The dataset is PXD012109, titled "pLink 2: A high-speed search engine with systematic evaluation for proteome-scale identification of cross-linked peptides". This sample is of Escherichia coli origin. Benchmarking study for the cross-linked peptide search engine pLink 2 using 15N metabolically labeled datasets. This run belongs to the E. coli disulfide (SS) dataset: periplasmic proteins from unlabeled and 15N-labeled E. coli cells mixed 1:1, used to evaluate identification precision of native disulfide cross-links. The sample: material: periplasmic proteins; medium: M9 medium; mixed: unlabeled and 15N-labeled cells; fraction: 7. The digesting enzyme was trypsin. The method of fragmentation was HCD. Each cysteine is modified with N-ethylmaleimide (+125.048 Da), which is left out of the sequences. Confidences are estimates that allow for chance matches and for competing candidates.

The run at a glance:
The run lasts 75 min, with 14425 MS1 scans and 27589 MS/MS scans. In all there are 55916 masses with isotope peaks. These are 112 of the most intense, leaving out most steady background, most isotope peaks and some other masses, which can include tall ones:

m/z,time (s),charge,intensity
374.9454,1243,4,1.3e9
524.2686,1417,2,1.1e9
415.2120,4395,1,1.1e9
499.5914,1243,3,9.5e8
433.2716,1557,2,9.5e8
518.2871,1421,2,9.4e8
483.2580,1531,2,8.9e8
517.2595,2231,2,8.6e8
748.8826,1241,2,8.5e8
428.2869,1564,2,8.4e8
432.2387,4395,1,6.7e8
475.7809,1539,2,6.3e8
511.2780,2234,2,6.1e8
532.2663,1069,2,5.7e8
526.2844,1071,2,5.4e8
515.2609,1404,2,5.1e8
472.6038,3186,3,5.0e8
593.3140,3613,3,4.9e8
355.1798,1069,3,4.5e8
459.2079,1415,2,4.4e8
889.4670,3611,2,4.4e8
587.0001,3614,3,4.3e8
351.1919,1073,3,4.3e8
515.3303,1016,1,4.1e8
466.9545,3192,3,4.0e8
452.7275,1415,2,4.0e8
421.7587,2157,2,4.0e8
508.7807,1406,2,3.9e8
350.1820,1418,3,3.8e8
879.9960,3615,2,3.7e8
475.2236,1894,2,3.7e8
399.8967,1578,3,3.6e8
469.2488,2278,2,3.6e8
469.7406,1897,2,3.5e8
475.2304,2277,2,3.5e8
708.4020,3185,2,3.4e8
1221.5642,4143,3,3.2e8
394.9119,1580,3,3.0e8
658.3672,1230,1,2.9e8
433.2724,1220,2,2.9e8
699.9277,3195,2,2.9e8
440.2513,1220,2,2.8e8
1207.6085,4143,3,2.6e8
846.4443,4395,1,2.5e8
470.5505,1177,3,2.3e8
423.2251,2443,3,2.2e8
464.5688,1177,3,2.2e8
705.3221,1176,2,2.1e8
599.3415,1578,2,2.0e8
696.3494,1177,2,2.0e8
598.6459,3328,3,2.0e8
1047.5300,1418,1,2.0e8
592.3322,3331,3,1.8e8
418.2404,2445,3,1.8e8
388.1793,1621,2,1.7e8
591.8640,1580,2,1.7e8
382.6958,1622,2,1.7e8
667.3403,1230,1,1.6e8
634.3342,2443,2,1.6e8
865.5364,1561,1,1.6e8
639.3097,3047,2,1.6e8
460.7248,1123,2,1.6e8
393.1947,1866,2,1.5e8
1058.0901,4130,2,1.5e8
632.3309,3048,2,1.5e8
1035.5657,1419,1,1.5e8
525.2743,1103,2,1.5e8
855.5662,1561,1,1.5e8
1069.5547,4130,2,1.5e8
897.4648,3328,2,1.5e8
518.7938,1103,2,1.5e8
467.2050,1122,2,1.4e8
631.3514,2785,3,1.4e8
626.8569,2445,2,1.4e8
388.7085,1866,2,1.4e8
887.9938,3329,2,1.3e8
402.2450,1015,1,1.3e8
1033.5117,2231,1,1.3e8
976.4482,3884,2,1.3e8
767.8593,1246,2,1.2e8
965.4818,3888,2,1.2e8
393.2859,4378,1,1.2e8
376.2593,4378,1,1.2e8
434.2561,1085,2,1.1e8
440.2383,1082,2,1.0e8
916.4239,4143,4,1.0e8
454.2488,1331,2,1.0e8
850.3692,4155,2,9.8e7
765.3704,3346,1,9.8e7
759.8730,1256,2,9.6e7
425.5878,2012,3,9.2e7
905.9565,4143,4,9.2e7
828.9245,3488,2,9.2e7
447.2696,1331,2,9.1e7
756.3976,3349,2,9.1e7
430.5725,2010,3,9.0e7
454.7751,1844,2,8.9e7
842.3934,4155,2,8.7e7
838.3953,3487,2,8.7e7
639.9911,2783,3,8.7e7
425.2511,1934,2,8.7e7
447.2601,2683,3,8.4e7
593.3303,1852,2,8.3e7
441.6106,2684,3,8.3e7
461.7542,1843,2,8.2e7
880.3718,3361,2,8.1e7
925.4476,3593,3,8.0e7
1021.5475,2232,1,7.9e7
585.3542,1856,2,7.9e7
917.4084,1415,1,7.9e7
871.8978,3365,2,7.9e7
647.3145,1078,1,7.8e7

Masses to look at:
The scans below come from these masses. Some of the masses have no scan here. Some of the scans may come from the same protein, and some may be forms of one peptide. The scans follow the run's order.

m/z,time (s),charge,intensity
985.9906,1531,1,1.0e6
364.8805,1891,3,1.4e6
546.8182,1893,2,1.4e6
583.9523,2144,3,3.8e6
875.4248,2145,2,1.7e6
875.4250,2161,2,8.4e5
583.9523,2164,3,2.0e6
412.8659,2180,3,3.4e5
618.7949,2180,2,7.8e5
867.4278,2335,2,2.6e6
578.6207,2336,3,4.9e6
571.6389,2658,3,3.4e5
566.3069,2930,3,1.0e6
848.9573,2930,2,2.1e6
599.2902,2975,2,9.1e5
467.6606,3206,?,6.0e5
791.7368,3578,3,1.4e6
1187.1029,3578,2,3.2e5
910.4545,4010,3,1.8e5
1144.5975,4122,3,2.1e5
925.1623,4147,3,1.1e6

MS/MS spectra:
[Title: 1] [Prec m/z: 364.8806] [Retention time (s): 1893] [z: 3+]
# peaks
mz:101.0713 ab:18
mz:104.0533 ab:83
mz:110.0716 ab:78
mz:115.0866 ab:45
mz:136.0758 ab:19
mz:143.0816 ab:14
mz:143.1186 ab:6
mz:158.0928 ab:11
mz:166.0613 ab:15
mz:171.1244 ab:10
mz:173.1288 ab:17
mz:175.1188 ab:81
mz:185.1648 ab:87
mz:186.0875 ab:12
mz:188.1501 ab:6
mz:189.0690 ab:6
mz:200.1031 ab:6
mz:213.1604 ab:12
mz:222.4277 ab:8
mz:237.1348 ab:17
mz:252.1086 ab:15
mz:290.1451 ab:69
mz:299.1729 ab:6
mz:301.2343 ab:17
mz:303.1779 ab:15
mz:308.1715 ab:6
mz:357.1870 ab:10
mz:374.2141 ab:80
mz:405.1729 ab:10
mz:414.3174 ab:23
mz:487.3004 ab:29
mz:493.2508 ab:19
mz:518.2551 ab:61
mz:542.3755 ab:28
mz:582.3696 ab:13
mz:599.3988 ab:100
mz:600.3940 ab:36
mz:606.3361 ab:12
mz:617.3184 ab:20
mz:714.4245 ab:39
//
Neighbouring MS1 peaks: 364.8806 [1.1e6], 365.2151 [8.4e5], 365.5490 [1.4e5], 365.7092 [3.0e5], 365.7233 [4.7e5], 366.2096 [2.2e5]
Fragment annotation: [(175.12, "y1+ +R"), (303.18, "y2+ +Q"), (374.21, "y3+ +A"), (487.30, "y4+ +L"), (714.42, "y6+ +NL"), (143.08, "b2+ +AA"), (493.25, "b5+ +VHN"), (606.34, "b6+ +L"), (158.09, "y1-NH3+"), (357.19, "y3-NH3+"), (115.09, "a2+"), (200.10, "internal AQ"), (237.13, "internal VH"), (252.11, "internal HN"), (308.17, "internal AVH"), (101.07, "immonium Q"), (110.07, "immonium H")]
Rank 1: AAVHNLLAQR
Confidence: 99%
Protein: Lactose operon repressor (lacI, P03023)

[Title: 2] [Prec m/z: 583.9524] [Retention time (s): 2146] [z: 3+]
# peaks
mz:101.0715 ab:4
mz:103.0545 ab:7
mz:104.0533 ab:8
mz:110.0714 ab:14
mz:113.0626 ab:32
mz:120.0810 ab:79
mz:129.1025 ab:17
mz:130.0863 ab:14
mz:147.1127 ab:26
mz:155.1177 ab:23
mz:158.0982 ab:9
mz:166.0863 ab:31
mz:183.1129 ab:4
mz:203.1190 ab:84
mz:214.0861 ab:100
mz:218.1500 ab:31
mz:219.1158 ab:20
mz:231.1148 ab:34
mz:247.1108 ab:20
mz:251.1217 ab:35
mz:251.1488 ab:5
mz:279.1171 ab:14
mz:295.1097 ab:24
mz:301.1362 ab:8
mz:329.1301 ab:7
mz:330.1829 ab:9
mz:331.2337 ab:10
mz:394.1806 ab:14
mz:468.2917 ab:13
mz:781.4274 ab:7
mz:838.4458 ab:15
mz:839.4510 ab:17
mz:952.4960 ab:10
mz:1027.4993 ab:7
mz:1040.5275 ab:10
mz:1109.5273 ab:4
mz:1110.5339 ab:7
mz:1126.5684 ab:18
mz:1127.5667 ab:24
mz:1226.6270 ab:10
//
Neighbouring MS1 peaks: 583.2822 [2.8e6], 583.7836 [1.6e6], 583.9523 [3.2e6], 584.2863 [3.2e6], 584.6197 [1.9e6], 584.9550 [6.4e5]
Fragment annotation: [(147.11, "y1+ +K"), (218.15, "y2+ +A"), (331.23, "y3+ +I"), (468.29, "y4+ +H"), (781.43, "y7+ +GQQ"), (838.45, "y8+ +G"), (952.50, "y9+ +N"), (1126.57, "y11+ +SS"), (295.11, "b2+ +FM(ox)"), (394.18, "b3+ +V"), (129.10, "y1-H2O+"), (130.09, "y1-NH3+"), (1109.53, "y11-NH3+"), (231.11, "b2-CH4SO+"), (330.18, "b3-CH4SO+"), (101.07, "immonium Q"), (104.05, "immonium M"), (110.07, "immonium H"), (120.08, "immonium F"), (1127.57, "y11+ isotope")]
Rank 1: FM(ox)VMVSSNGGQQHIAK
Confidence: 90%
Other candidates: FMVM(ox)VSSNGGQQHIAK, probability 5%
Protein: Tol-Pal system protein TolB (tolB, P0A857)

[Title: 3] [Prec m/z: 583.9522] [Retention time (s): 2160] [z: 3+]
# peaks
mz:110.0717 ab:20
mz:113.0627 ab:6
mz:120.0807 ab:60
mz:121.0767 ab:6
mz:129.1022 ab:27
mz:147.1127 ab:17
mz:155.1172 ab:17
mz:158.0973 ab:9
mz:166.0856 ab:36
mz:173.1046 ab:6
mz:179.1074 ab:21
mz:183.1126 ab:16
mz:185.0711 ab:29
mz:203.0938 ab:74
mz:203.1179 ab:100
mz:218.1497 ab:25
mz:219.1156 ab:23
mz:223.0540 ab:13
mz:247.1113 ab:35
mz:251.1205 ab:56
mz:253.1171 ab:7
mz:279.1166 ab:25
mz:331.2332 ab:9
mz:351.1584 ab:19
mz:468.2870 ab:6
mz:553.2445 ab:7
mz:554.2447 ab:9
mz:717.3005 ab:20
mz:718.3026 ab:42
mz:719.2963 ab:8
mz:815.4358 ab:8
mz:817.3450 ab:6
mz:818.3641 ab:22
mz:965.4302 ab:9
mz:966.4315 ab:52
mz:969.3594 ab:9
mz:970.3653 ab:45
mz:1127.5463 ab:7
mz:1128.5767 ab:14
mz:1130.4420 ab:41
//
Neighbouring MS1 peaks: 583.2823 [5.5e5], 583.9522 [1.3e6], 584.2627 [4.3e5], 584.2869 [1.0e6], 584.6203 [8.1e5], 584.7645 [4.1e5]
The same precursor as scan 2 and at about the same time. A modification may sit on another residue here, which would move the fragments between the two sites. Shared peaks include scan 2's y1+, y2+ and y3+.
Fragment annotation: [(147.11, "y1+ +K"), (218.15, "y2+ +A"), (331.23, "y3+ +I"), (279.12, "b2+ +FM"), (129.10, "y1-H2O+"), (251.12, "a2+"), (110.07, "immonium H"), (120.08, "immonium F")]
Rank 1: FMVM(ox)VSSNGGQQHIAK
Confidence: 90%
Protein: Tol-Pal system protein TolB (tolB, P0A857)

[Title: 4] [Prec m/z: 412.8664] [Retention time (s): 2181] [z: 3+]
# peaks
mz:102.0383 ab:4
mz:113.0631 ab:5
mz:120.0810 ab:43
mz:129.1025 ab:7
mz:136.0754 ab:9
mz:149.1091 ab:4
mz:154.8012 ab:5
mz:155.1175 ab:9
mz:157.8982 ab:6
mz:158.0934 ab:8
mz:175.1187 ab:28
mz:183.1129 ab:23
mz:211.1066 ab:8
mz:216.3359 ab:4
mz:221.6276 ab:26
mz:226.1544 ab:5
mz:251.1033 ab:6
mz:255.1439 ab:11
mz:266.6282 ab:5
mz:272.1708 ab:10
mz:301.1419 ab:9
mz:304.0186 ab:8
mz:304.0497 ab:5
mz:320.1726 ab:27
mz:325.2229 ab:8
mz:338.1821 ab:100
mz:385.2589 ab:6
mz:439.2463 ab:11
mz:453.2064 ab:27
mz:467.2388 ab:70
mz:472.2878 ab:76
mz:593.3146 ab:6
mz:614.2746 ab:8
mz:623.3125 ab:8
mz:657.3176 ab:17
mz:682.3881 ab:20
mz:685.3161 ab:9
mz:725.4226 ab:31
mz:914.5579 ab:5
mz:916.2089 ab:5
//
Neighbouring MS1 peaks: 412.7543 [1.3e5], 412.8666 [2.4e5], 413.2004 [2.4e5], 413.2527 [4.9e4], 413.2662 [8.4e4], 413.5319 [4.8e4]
Fragment annotation: [(175.12, "y1+ +R"), (338.18, "y2+ +Y"), (453.21, "y3+ +D"), (623.31, "y5+ +AV"), (320.17, "b2+ +RY"), (467.24, "b3+ +F"), (614.27, "b4+ +M(ox)"), (685.32, "b5+ +A"), (158.09, "y1-NH3+"), (439.25, "a3+"), (657.32, "a5+"), (120.08, "immonium F"), (136.08, "immonium Y")]
Rank 1: RYFM(ox)AVDYR
Confidence: 99%
Protein: Colicin I receptor (cirA, P17315)

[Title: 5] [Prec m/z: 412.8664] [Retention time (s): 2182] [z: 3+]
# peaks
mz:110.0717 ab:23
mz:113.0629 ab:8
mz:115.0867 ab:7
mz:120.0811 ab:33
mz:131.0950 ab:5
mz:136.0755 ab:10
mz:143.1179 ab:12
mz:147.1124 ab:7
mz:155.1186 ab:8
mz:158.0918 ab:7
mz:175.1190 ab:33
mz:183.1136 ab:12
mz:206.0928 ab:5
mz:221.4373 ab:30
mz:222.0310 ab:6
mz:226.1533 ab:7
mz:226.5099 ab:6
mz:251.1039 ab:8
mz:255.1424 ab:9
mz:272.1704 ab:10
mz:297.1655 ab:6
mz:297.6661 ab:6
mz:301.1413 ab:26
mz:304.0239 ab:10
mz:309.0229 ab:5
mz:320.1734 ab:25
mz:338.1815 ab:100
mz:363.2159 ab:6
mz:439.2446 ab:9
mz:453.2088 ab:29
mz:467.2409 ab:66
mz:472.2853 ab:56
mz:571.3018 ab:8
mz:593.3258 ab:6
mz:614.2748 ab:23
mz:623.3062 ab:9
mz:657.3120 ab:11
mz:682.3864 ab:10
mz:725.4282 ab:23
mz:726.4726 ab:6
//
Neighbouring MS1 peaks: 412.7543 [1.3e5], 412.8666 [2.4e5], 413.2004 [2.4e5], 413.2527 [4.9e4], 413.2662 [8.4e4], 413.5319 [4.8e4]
Same precursor as scan 4 and at about the same time. Shared peaks include that scan's b2+, b3+, b4+, y1+, y2+ and y3+.
Fragment annotation: [(175.12, "y1+ +R"), (338.18, "y2+ +Y"), (453.21, "y3+ +D"), (320.17, "b2+ +RY"), (467.24, "b3+ +F"), (614.27, "b4+ +M(ox)"), (158.09, "y1-NH3+"), (439.24, "a3+"), (120.08, "immonium F"), (136.08, "immonium Y")]
Rank 1: RYFM(ox)AVDYR
Confidence: 99%
Protein: Colicin I receptor (cirA, P17315)

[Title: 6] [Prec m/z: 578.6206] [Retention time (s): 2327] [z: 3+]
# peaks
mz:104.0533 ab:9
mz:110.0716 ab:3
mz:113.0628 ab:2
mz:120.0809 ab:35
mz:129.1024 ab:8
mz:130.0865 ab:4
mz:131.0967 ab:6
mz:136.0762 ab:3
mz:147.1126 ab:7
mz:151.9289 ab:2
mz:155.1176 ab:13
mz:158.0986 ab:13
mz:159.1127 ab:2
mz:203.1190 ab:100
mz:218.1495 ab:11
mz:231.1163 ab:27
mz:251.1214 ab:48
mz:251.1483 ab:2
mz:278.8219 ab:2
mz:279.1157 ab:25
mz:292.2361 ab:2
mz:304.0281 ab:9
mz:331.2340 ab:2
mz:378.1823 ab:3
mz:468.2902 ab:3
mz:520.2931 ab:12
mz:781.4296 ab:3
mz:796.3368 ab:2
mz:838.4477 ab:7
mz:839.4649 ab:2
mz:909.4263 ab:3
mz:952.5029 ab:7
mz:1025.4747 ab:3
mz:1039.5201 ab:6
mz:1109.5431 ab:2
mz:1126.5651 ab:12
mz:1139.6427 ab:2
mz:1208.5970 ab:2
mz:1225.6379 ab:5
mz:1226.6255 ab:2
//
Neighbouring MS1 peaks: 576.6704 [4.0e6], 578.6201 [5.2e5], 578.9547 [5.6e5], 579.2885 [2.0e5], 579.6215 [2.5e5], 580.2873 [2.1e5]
Relative to scan 3, the neutral mass is about 15.99 Da lighter. Recurring here: that scan's b2+, y1+, y2+ and y3+.
Fragment annotation: [(147.11, "y1+ +K"), (218.15, "y2+ +A"), (331.23, "y3+ +I"), (468.29, "y4+ +H"), (781.43, "y7+ +GQQ"), (838.45, "y8+ +G"), (952.50, "y9+ +N"), (1039.52, "y10+ +S"), (1126.57, "y11+ +S"), (1225.64, "y12+ +V"), (279.12, "b2+ +FM"), (378.18, "b3+ +V"), (129.10, "y1-H2O+"), (130.09, "y1-NH3+"), (1109.54, "y11-NH3+"), (1208.60, "y12-NH3+"), (251.12, "a2+"), (203.12, "internal MV-CO"), (231.12, "internal MV"), (251.15, "internal HI"), (104.05, "immonium M"), (110.07, "immonium H"), (120.08, "immonium F")]
Rank 1: FMVMVSSNGGQQHIAK
Confidence: 99%
Protein: Tol-Pal system protein TolB (tolB, P0A857)

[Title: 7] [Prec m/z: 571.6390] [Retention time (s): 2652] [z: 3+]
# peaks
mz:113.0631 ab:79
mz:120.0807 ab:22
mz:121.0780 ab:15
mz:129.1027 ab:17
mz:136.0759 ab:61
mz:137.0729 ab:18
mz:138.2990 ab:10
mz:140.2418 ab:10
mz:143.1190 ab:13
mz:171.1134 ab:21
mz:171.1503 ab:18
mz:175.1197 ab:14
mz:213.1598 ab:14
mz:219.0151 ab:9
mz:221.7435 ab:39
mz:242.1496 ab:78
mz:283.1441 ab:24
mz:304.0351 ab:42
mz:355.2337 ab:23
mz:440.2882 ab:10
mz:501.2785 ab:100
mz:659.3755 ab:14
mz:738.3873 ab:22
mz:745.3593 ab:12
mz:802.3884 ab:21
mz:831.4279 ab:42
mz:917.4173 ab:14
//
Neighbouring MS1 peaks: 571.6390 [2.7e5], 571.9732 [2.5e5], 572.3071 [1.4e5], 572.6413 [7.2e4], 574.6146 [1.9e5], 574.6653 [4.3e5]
Fragment annotation: [(175.12, "y1+ +R"), (501.28, "y4+ +PQT"), (745.36, "y6+ +PM(ox)"), (802.39, "y7+ +G"), (917.42, "y8+ +D"), (242.15, "b3+ +GAI"), (355.23, "b4+ +L"), (738.39, "y7-CH4SO+")]
Rank 1: GAILVVAATDGPM(ox)PQTR
Confidence: 90%
Protein: Elongation factor Tu (tufA, P0A6N3)

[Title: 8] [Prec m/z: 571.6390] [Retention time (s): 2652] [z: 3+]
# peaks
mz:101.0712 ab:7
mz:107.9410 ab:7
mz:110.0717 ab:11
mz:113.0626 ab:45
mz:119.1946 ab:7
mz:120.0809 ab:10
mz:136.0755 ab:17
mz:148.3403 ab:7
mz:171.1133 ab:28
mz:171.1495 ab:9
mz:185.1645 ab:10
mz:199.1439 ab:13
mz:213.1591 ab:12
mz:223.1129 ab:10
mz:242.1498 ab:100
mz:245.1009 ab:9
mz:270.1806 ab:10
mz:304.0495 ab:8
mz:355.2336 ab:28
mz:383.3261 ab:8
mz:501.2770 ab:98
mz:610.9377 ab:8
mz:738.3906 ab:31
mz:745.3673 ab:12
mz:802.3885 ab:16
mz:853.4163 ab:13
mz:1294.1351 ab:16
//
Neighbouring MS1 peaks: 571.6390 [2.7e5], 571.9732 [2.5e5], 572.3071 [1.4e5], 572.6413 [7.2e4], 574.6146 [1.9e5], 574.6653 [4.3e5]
Same precursor as scan 7 and at about the same time. The peaks in common include scan 7's b3+, b4+, y4+, y6+ and y7+.
Fragment annotation: [(501.28, "y4+"), (745.37, "y6+ +PM(ox)"), (802.39, "y7+ +G"), (242.15, "b3+ +GAI"), (355.23, "b4+ +L"), (738.39, "y7-CH4SO+"), (853.42, "y8-CH4SO+"), (101.07, "a2+"), (171.11, "internal VA"), (171.15, "internal VV-CO"), (185.16, "internal LV-CO"), (199.14, "internal VV"), (213.16, "internal LV"), (270.18, "internal VVA")]
Rank 1: GAILVVAATDGPM(ox)PQTR
Confidence: 90%
Protein: Elongation factor Tu (tufA, P0A6N3)

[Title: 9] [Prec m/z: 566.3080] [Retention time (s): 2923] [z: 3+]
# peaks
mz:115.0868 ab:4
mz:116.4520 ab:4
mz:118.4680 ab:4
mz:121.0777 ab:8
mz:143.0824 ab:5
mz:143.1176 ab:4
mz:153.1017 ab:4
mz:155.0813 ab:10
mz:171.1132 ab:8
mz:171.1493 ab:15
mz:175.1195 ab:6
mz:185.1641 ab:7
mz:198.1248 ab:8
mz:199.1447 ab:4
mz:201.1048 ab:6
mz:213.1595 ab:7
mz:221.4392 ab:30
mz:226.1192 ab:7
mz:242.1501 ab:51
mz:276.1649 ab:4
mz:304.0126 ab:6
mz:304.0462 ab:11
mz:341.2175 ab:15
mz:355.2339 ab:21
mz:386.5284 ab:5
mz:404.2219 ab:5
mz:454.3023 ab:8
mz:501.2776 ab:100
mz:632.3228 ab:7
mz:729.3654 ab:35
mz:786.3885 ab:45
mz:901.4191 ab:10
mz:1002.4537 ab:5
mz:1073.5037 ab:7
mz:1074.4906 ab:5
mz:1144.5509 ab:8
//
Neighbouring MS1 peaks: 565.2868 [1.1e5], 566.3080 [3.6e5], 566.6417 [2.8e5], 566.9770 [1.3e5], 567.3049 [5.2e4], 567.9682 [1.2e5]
Relative to scan 7, this peptide measures about 15.99 Da lighter. Shared peaks include scan 7's b3+, b4+, y1+ and y4+. Moved by the same mass: scan 7's y6+ to 729.37, y7+ to 786.39, y8+ to 901.42.
Fragment annotation: [(175.12, "y1+ +R"), (276.16, "y2+ +T"), (404.22, "y3+ +Q"), (501.28, "y4+ +P"), (632.32, "y5+ +M"), (729.37, "y6+ +P"), (786.39, "y7+ +G"), (901.42, "y8+ +D"), (1002.45, "y9+ +T"), (1073.50, "y10+ +A"), (1144.55, "y11+ +A"), (242.15, "b3+ +GAI"), (355.23, "b4+ +L"), (454.30, "b5+ +V"), (115.09, "internal AA-CO"), (143.08, "internal AA"), (143.12, "internal VA-CO"), (155.08, "internal GP"), (171.11, "internal VA"), (171.15, "internal VV-CO"), (185.16, "internal LV-CO"), (198.12, "internal PQ-CO"), (199.14, "internal VV"), (213.16, "internal LV"), (226.12, "internal PQ"), (341.22, "internal VVAA")]
Rank 1: GAILVVAATDGPMPQTR
Confidence: 99%
Protein: Elongation factor Tu (tufA, P0A6N3)

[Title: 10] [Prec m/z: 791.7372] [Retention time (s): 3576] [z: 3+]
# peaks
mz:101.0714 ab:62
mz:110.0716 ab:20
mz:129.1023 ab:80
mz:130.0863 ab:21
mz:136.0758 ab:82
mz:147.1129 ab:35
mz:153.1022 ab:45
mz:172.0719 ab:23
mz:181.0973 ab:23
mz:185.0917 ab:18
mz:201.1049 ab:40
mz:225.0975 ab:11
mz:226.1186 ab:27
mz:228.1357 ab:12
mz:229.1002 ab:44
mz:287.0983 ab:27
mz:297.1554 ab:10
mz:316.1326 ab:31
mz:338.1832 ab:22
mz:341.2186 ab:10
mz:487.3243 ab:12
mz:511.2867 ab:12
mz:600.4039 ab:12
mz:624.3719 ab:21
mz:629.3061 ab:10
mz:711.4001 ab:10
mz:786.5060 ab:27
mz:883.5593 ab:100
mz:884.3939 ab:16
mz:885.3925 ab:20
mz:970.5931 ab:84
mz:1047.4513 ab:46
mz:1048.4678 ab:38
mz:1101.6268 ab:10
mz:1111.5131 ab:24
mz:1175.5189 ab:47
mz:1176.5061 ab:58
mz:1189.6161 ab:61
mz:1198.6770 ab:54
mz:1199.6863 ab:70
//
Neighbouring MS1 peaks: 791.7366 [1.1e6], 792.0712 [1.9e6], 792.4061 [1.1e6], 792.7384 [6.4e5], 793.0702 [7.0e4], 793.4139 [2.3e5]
Fragment annotation: [(147.11, "y1+ +K"), (487.32, "y4+ +NLI"), (600.40, "y5+ +L"), (786.51, "y7+ +SV"), (883.56, "y8+ +P"), (970.59, "y9+ +S"), (1101.63, "y10+ +M"), (1198.68, "y11+ +P"), (172.07, "b2+ +GN"), (287.10, "b3+ +D"), (884.39, "b8+"), (1047.45, "b9+ +Y"), (1175.52, "b10+ +Q"), (129.10, "y1-H2O+"), (130.09, "y1-NH3+"), (1111.51, "b10-CH4SO+"), (185.09, "internal SP"), (201.10, "internal PM-CO"), (225.10, "internal SH"), (226.12, "internal QP"), (228.14, "internal LN"), (229.10, "internal PM"), (316.13, "internal PMS"), (338.18, "internal ISH"), (341.22, "internal LNL"), (511.29, "internal PSVLN"), (624.37, "internal PSVLNL"), (101.07, "immonium Q"), (110.07, "immonium H"), (136.08, "immonium Y"), (1199.69, "y11+ isotope")]
Rank 1: GNDM(ox)ISHLYQPMSPSVLNLIK
Confidence: 98%
Protein: Phosphoenolpyruvate-protein phosphotransferase (ptsI, P08839)

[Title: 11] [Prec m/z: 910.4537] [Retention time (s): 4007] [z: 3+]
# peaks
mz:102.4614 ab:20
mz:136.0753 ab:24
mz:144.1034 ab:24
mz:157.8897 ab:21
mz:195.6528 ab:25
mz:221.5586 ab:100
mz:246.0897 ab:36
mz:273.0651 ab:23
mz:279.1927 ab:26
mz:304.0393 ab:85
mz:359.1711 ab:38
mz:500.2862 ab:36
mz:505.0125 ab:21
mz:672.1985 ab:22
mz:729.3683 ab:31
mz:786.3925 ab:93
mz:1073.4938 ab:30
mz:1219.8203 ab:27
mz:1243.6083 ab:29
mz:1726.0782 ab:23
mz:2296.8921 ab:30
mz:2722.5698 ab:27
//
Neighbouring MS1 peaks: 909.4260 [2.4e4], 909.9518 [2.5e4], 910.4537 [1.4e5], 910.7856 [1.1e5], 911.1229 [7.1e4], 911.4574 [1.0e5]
Compared with scan 9, this peptide measures about 1032.44 Da heavier. Recurring here: scan 9's y6+, y7+ and y10+.
Fragment annotation: [(729.37, "y6+"), (786.39, "y7+ +G"), (1073.49, "y10+ +ATD"), (1243.61, "y12+ +VA"), (246.09, "b2+ +NM"), (359.17, "b3+ +I")]
Rank 1: NMITGAAQMDGAILVVAATDGPMPQTR
Confidence: 60%
Protein: Elongation factor Tu (tufA, P0A6N3), if the peptide is right

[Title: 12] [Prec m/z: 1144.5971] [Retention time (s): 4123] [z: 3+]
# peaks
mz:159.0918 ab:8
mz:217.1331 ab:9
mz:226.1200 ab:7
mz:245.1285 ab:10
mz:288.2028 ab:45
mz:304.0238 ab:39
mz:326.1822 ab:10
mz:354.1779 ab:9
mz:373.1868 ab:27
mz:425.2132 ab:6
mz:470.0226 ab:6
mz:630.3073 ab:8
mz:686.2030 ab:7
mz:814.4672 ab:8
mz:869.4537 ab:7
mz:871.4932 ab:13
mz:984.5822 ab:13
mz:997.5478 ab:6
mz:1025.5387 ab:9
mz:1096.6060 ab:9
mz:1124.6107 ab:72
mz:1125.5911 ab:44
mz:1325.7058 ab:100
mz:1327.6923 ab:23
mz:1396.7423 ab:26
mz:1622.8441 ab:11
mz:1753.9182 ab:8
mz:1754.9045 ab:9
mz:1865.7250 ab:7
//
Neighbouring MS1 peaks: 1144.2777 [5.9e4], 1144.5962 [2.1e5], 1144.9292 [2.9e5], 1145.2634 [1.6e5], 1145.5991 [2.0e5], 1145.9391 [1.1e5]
Fragment annotation: [(288.20, "y2+ +LR"), (814.47, "y8+"), (871.49, "y9+ +G"), (984.58, "y10+ +I"), (1325.71, "y13+ +PED"), (1396.74, "y14+ +A"), (869.45, "b9+"), (1025.54, "b11+ +GV"), (1124.61, "b12+ +V"), (1753.92, "b17+"), (226.12, "b3-H2O+"), (997.55, "a11+"), (1096.61, "a12+"), (217.13, "internal PF-CO"), (245.13, "internal PF"), (373.19, "internal PFQ"), (630.31, "internal PFQWA"), (159.09, "immonium W")]
Rank 1: SGVDSGRPIGVVPFQWAGPGAAPEDIGGIVAADLR
Confidence: 90%
Protein: Tol-Pal system protein TolB (tolB, P0A857)

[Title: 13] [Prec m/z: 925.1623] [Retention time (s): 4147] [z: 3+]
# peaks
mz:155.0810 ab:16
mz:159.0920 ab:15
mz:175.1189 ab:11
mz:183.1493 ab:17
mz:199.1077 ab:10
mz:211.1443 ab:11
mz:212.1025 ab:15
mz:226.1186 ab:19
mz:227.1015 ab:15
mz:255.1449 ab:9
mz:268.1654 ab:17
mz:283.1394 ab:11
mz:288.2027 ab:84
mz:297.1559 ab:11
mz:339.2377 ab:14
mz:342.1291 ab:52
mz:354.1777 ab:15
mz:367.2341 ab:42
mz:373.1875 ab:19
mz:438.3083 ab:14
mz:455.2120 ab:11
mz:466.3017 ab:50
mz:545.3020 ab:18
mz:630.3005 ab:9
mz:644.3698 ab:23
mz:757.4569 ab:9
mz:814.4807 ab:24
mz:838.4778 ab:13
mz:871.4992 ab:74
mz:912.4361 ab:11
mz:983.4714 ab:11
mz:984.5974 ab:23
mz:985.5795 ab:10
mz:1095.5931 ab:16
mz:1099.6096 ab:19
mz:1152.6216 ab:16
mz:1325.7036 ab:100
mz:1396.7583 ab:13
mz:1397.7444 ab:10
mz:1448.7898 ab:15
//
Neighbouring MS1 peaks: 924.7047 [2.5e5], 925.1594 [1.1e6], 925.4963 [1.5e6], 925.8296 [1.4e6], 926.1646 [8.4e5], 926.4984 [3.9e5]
Compared with scan 12, the neutral mass is about 658.30 Da lighter. The peaks in common include that scan's y2+, y8+, y9+ and y13+. Moved by the same mass: that scan's b9+ to 211.14 (b2+ here), b11+ to 367.23 (b4+ here), b12+ to 466.30 (b5+ here), b17+ to 1095.59 (b10+ here).
Fragment annotation: [(175.12, "y1+ +R"), (288.20, "y2+ +L"), (545.30, "y5+ +AAD"), (644.37, "y6+ +V"), (757.46, "y7+ +I"), (814.48, "y8+ +G"), (871.50, "y9+ +G"), (1099.61, "y11+ +DI"), (1325.70, "y13+ +PE"), (211.14, "b2+ +PI"), (268.17, "b3+ +G"), (367.23, "b4+ +V"), (466.30, "b5+ +V"), (838.48, "b8+ +PFQ"), (1095.59, "b10+ +WA"), (1152.62, "b11+ +G"), (183.15, "a2+"), (339.24, "a4+"), (438.31, "a5+"), (155.08, "internal GP"), (199.11, "internal PE-CO"), (212.10, "internal GPG"), (226.12, "internal AGP"), (227.10, "internal PE"), (283.14, "internal AGPG"), (297.16, "internal PGAA"), (342.13, "internal PED"), (373.19, "internal PFQ"), (455.21, "internal PEDI"), (630.30, "internal PFQWA"), (159.09, "immonium W")]
Rank 1: PIGVVPFQWAGPGAAPEDIGGIVAADLR
Confidence: 99%
Protein: Tol-Pal system protein TolB (tolB, P0A857)

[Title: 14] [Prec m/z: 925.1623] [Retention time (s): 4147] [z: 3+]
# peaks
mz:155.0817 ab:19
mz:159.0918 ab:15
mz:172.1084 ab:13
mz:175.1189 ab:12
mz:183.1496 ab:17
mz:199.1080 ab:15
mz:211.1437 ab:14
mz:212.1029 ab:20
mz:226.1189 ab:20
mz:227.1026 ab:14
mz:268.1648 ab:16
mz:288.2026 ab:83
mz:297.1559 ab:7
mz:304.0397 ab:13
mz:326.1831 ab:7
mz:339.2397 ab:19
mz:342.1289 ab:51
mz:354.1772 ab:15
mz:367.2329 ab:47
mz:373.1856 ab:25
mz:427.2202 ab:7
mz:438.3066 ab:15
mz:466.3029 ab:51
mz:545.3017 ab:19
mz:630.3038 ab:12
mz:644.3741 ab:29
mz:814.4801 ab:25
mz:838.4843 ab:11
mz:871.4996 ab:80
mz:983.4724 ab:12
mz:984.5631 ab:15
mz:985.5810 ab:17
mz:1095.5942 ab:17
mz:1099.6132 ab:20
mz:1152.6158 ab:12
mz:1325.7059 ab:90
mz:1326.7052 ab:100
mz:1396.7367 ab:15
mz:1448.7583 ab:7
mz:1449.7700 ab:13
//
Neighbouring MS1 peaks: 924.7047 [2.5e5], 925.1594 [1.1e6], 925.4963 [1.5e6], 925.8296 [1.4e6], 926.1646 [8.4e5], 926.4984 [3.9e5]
Same precursor as scan 13 and at about the same time. Recurring here: scan 13's y1+, y2+, y5+, y6+, y8+, y9+, y11+ and y13+.
Fragment annotation: [(175.12, "y1+ +R"), (288.20, "y2+ +L"), (545.30, "y5+ +AAD"), (644.37, "y6+ +V"), (814.48, "y8+ +GI"), (871.50, "y9+ +G"), (1099.61, "y11+ +DI"), (1325.71, "y13+ +PE"), (1396.74, "y14+ +A"), (211.14, "b2+ +PI"), (268.16, "b3+ +G"), (367.23, "b4+ +V"), (466.30, "b5+ +V"), (838.48, "b8+ +PFQ"), (1095.59, "b10+ +WA"), (1152.62, "b11+ +G"), (1448.76, "b15+"), (1449.77, "y15-H2O+"), (183.15, "a2+"), (339.24, "a4+"), (438.31, "a5+"), (155.08, "internal GP"), (199.11, "internal PE-CO"), (212.10, "internal GPG"), (226.12, "internal AGP"), (227.10, "internal PE"), (297.16, "internal PGAA"), (342.13, "internal PED"), (373.19, "internal PFQ"), (630.30, "internal PFQWA"), (159.09, "immonium W"), (1326.71, "y13+ isotope")]
Rank 1: PIGVVPFQWAGPGAAPEDIGGIVAADLR
Confidence: 99%
Protein: Tol-Pal system protein TolB (tolB, P0A857)

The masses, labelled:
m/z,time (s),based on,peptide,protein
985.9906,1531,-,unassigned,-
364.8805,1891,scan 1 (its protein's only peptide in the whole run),AAVHNLLAQR,lacI (rests on one peptide)
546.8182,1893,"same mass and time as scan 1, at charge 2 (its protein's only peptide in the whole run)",AAVHNLLAQR,lacI (rests on one peptide)
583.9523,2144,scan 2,FM(ox)VMVSSNGGQQHIAK (site uncertain),tolB
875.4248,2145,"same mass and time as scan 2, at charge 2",FM(ox)VMVSSNGGQQHIAK (site uncertain),tolB
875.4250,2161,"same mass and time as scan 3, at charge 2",FMVM(ox)VSSNGGQQHIAK,tolB
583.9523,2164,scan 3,FMVM(ox)VSSNGGQQHIAK,tolB
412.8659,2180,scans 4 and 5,RYFM(ox)AVDYR,cirA
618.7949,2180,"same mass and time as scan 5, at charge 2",RYFM(ox)AVDYR,cirA
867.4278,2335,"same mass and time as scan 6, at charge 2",FMVMVSSNGGQQHIAK,tolB
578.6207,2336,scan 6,FMVMVSSNGGQQHIAK,tolB
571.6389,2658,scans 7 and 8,GAILVVAATDGPM(ox)PQTR,tufA
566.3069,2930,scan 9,GAILVVAATDGPMPQTR,tufA
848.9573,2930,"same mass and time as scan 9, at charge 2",GAILVVAATDGPMPQTR,tufA
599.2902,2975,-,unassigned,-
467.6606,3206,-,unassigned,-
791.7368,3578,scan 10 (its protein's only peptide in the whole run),GNDM(ox)ISHLYQPMSPSVLNLIK,ptsI (rests on one peptide)
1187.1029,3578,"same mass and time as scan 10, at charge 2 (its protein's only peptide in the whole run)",GNDM(ox)ISHLYQPMSPSVLNLIK,ptsI (rests on one peptide)
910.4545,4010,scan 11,NMITGAAQMDGAILVVAATDGPMPQTR (uncertain),"tufA, if the peptide is right"
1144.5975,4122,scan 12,SGVDSGRPIGVVPFQWAGPGAAPEDIGGIVAADLR,tolB
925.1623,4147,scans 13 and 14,PIGVVPFQWAGPGAAPEDIGGIVAADLR,tolB

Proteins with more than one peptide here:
- Scans 2, 3, 6, 12, 13 and 14: 3 peptides of Tol-Pal system protein TolB (tolB, P0A857). These scans cover residues 29-63 and 345-360 of its 430 residues.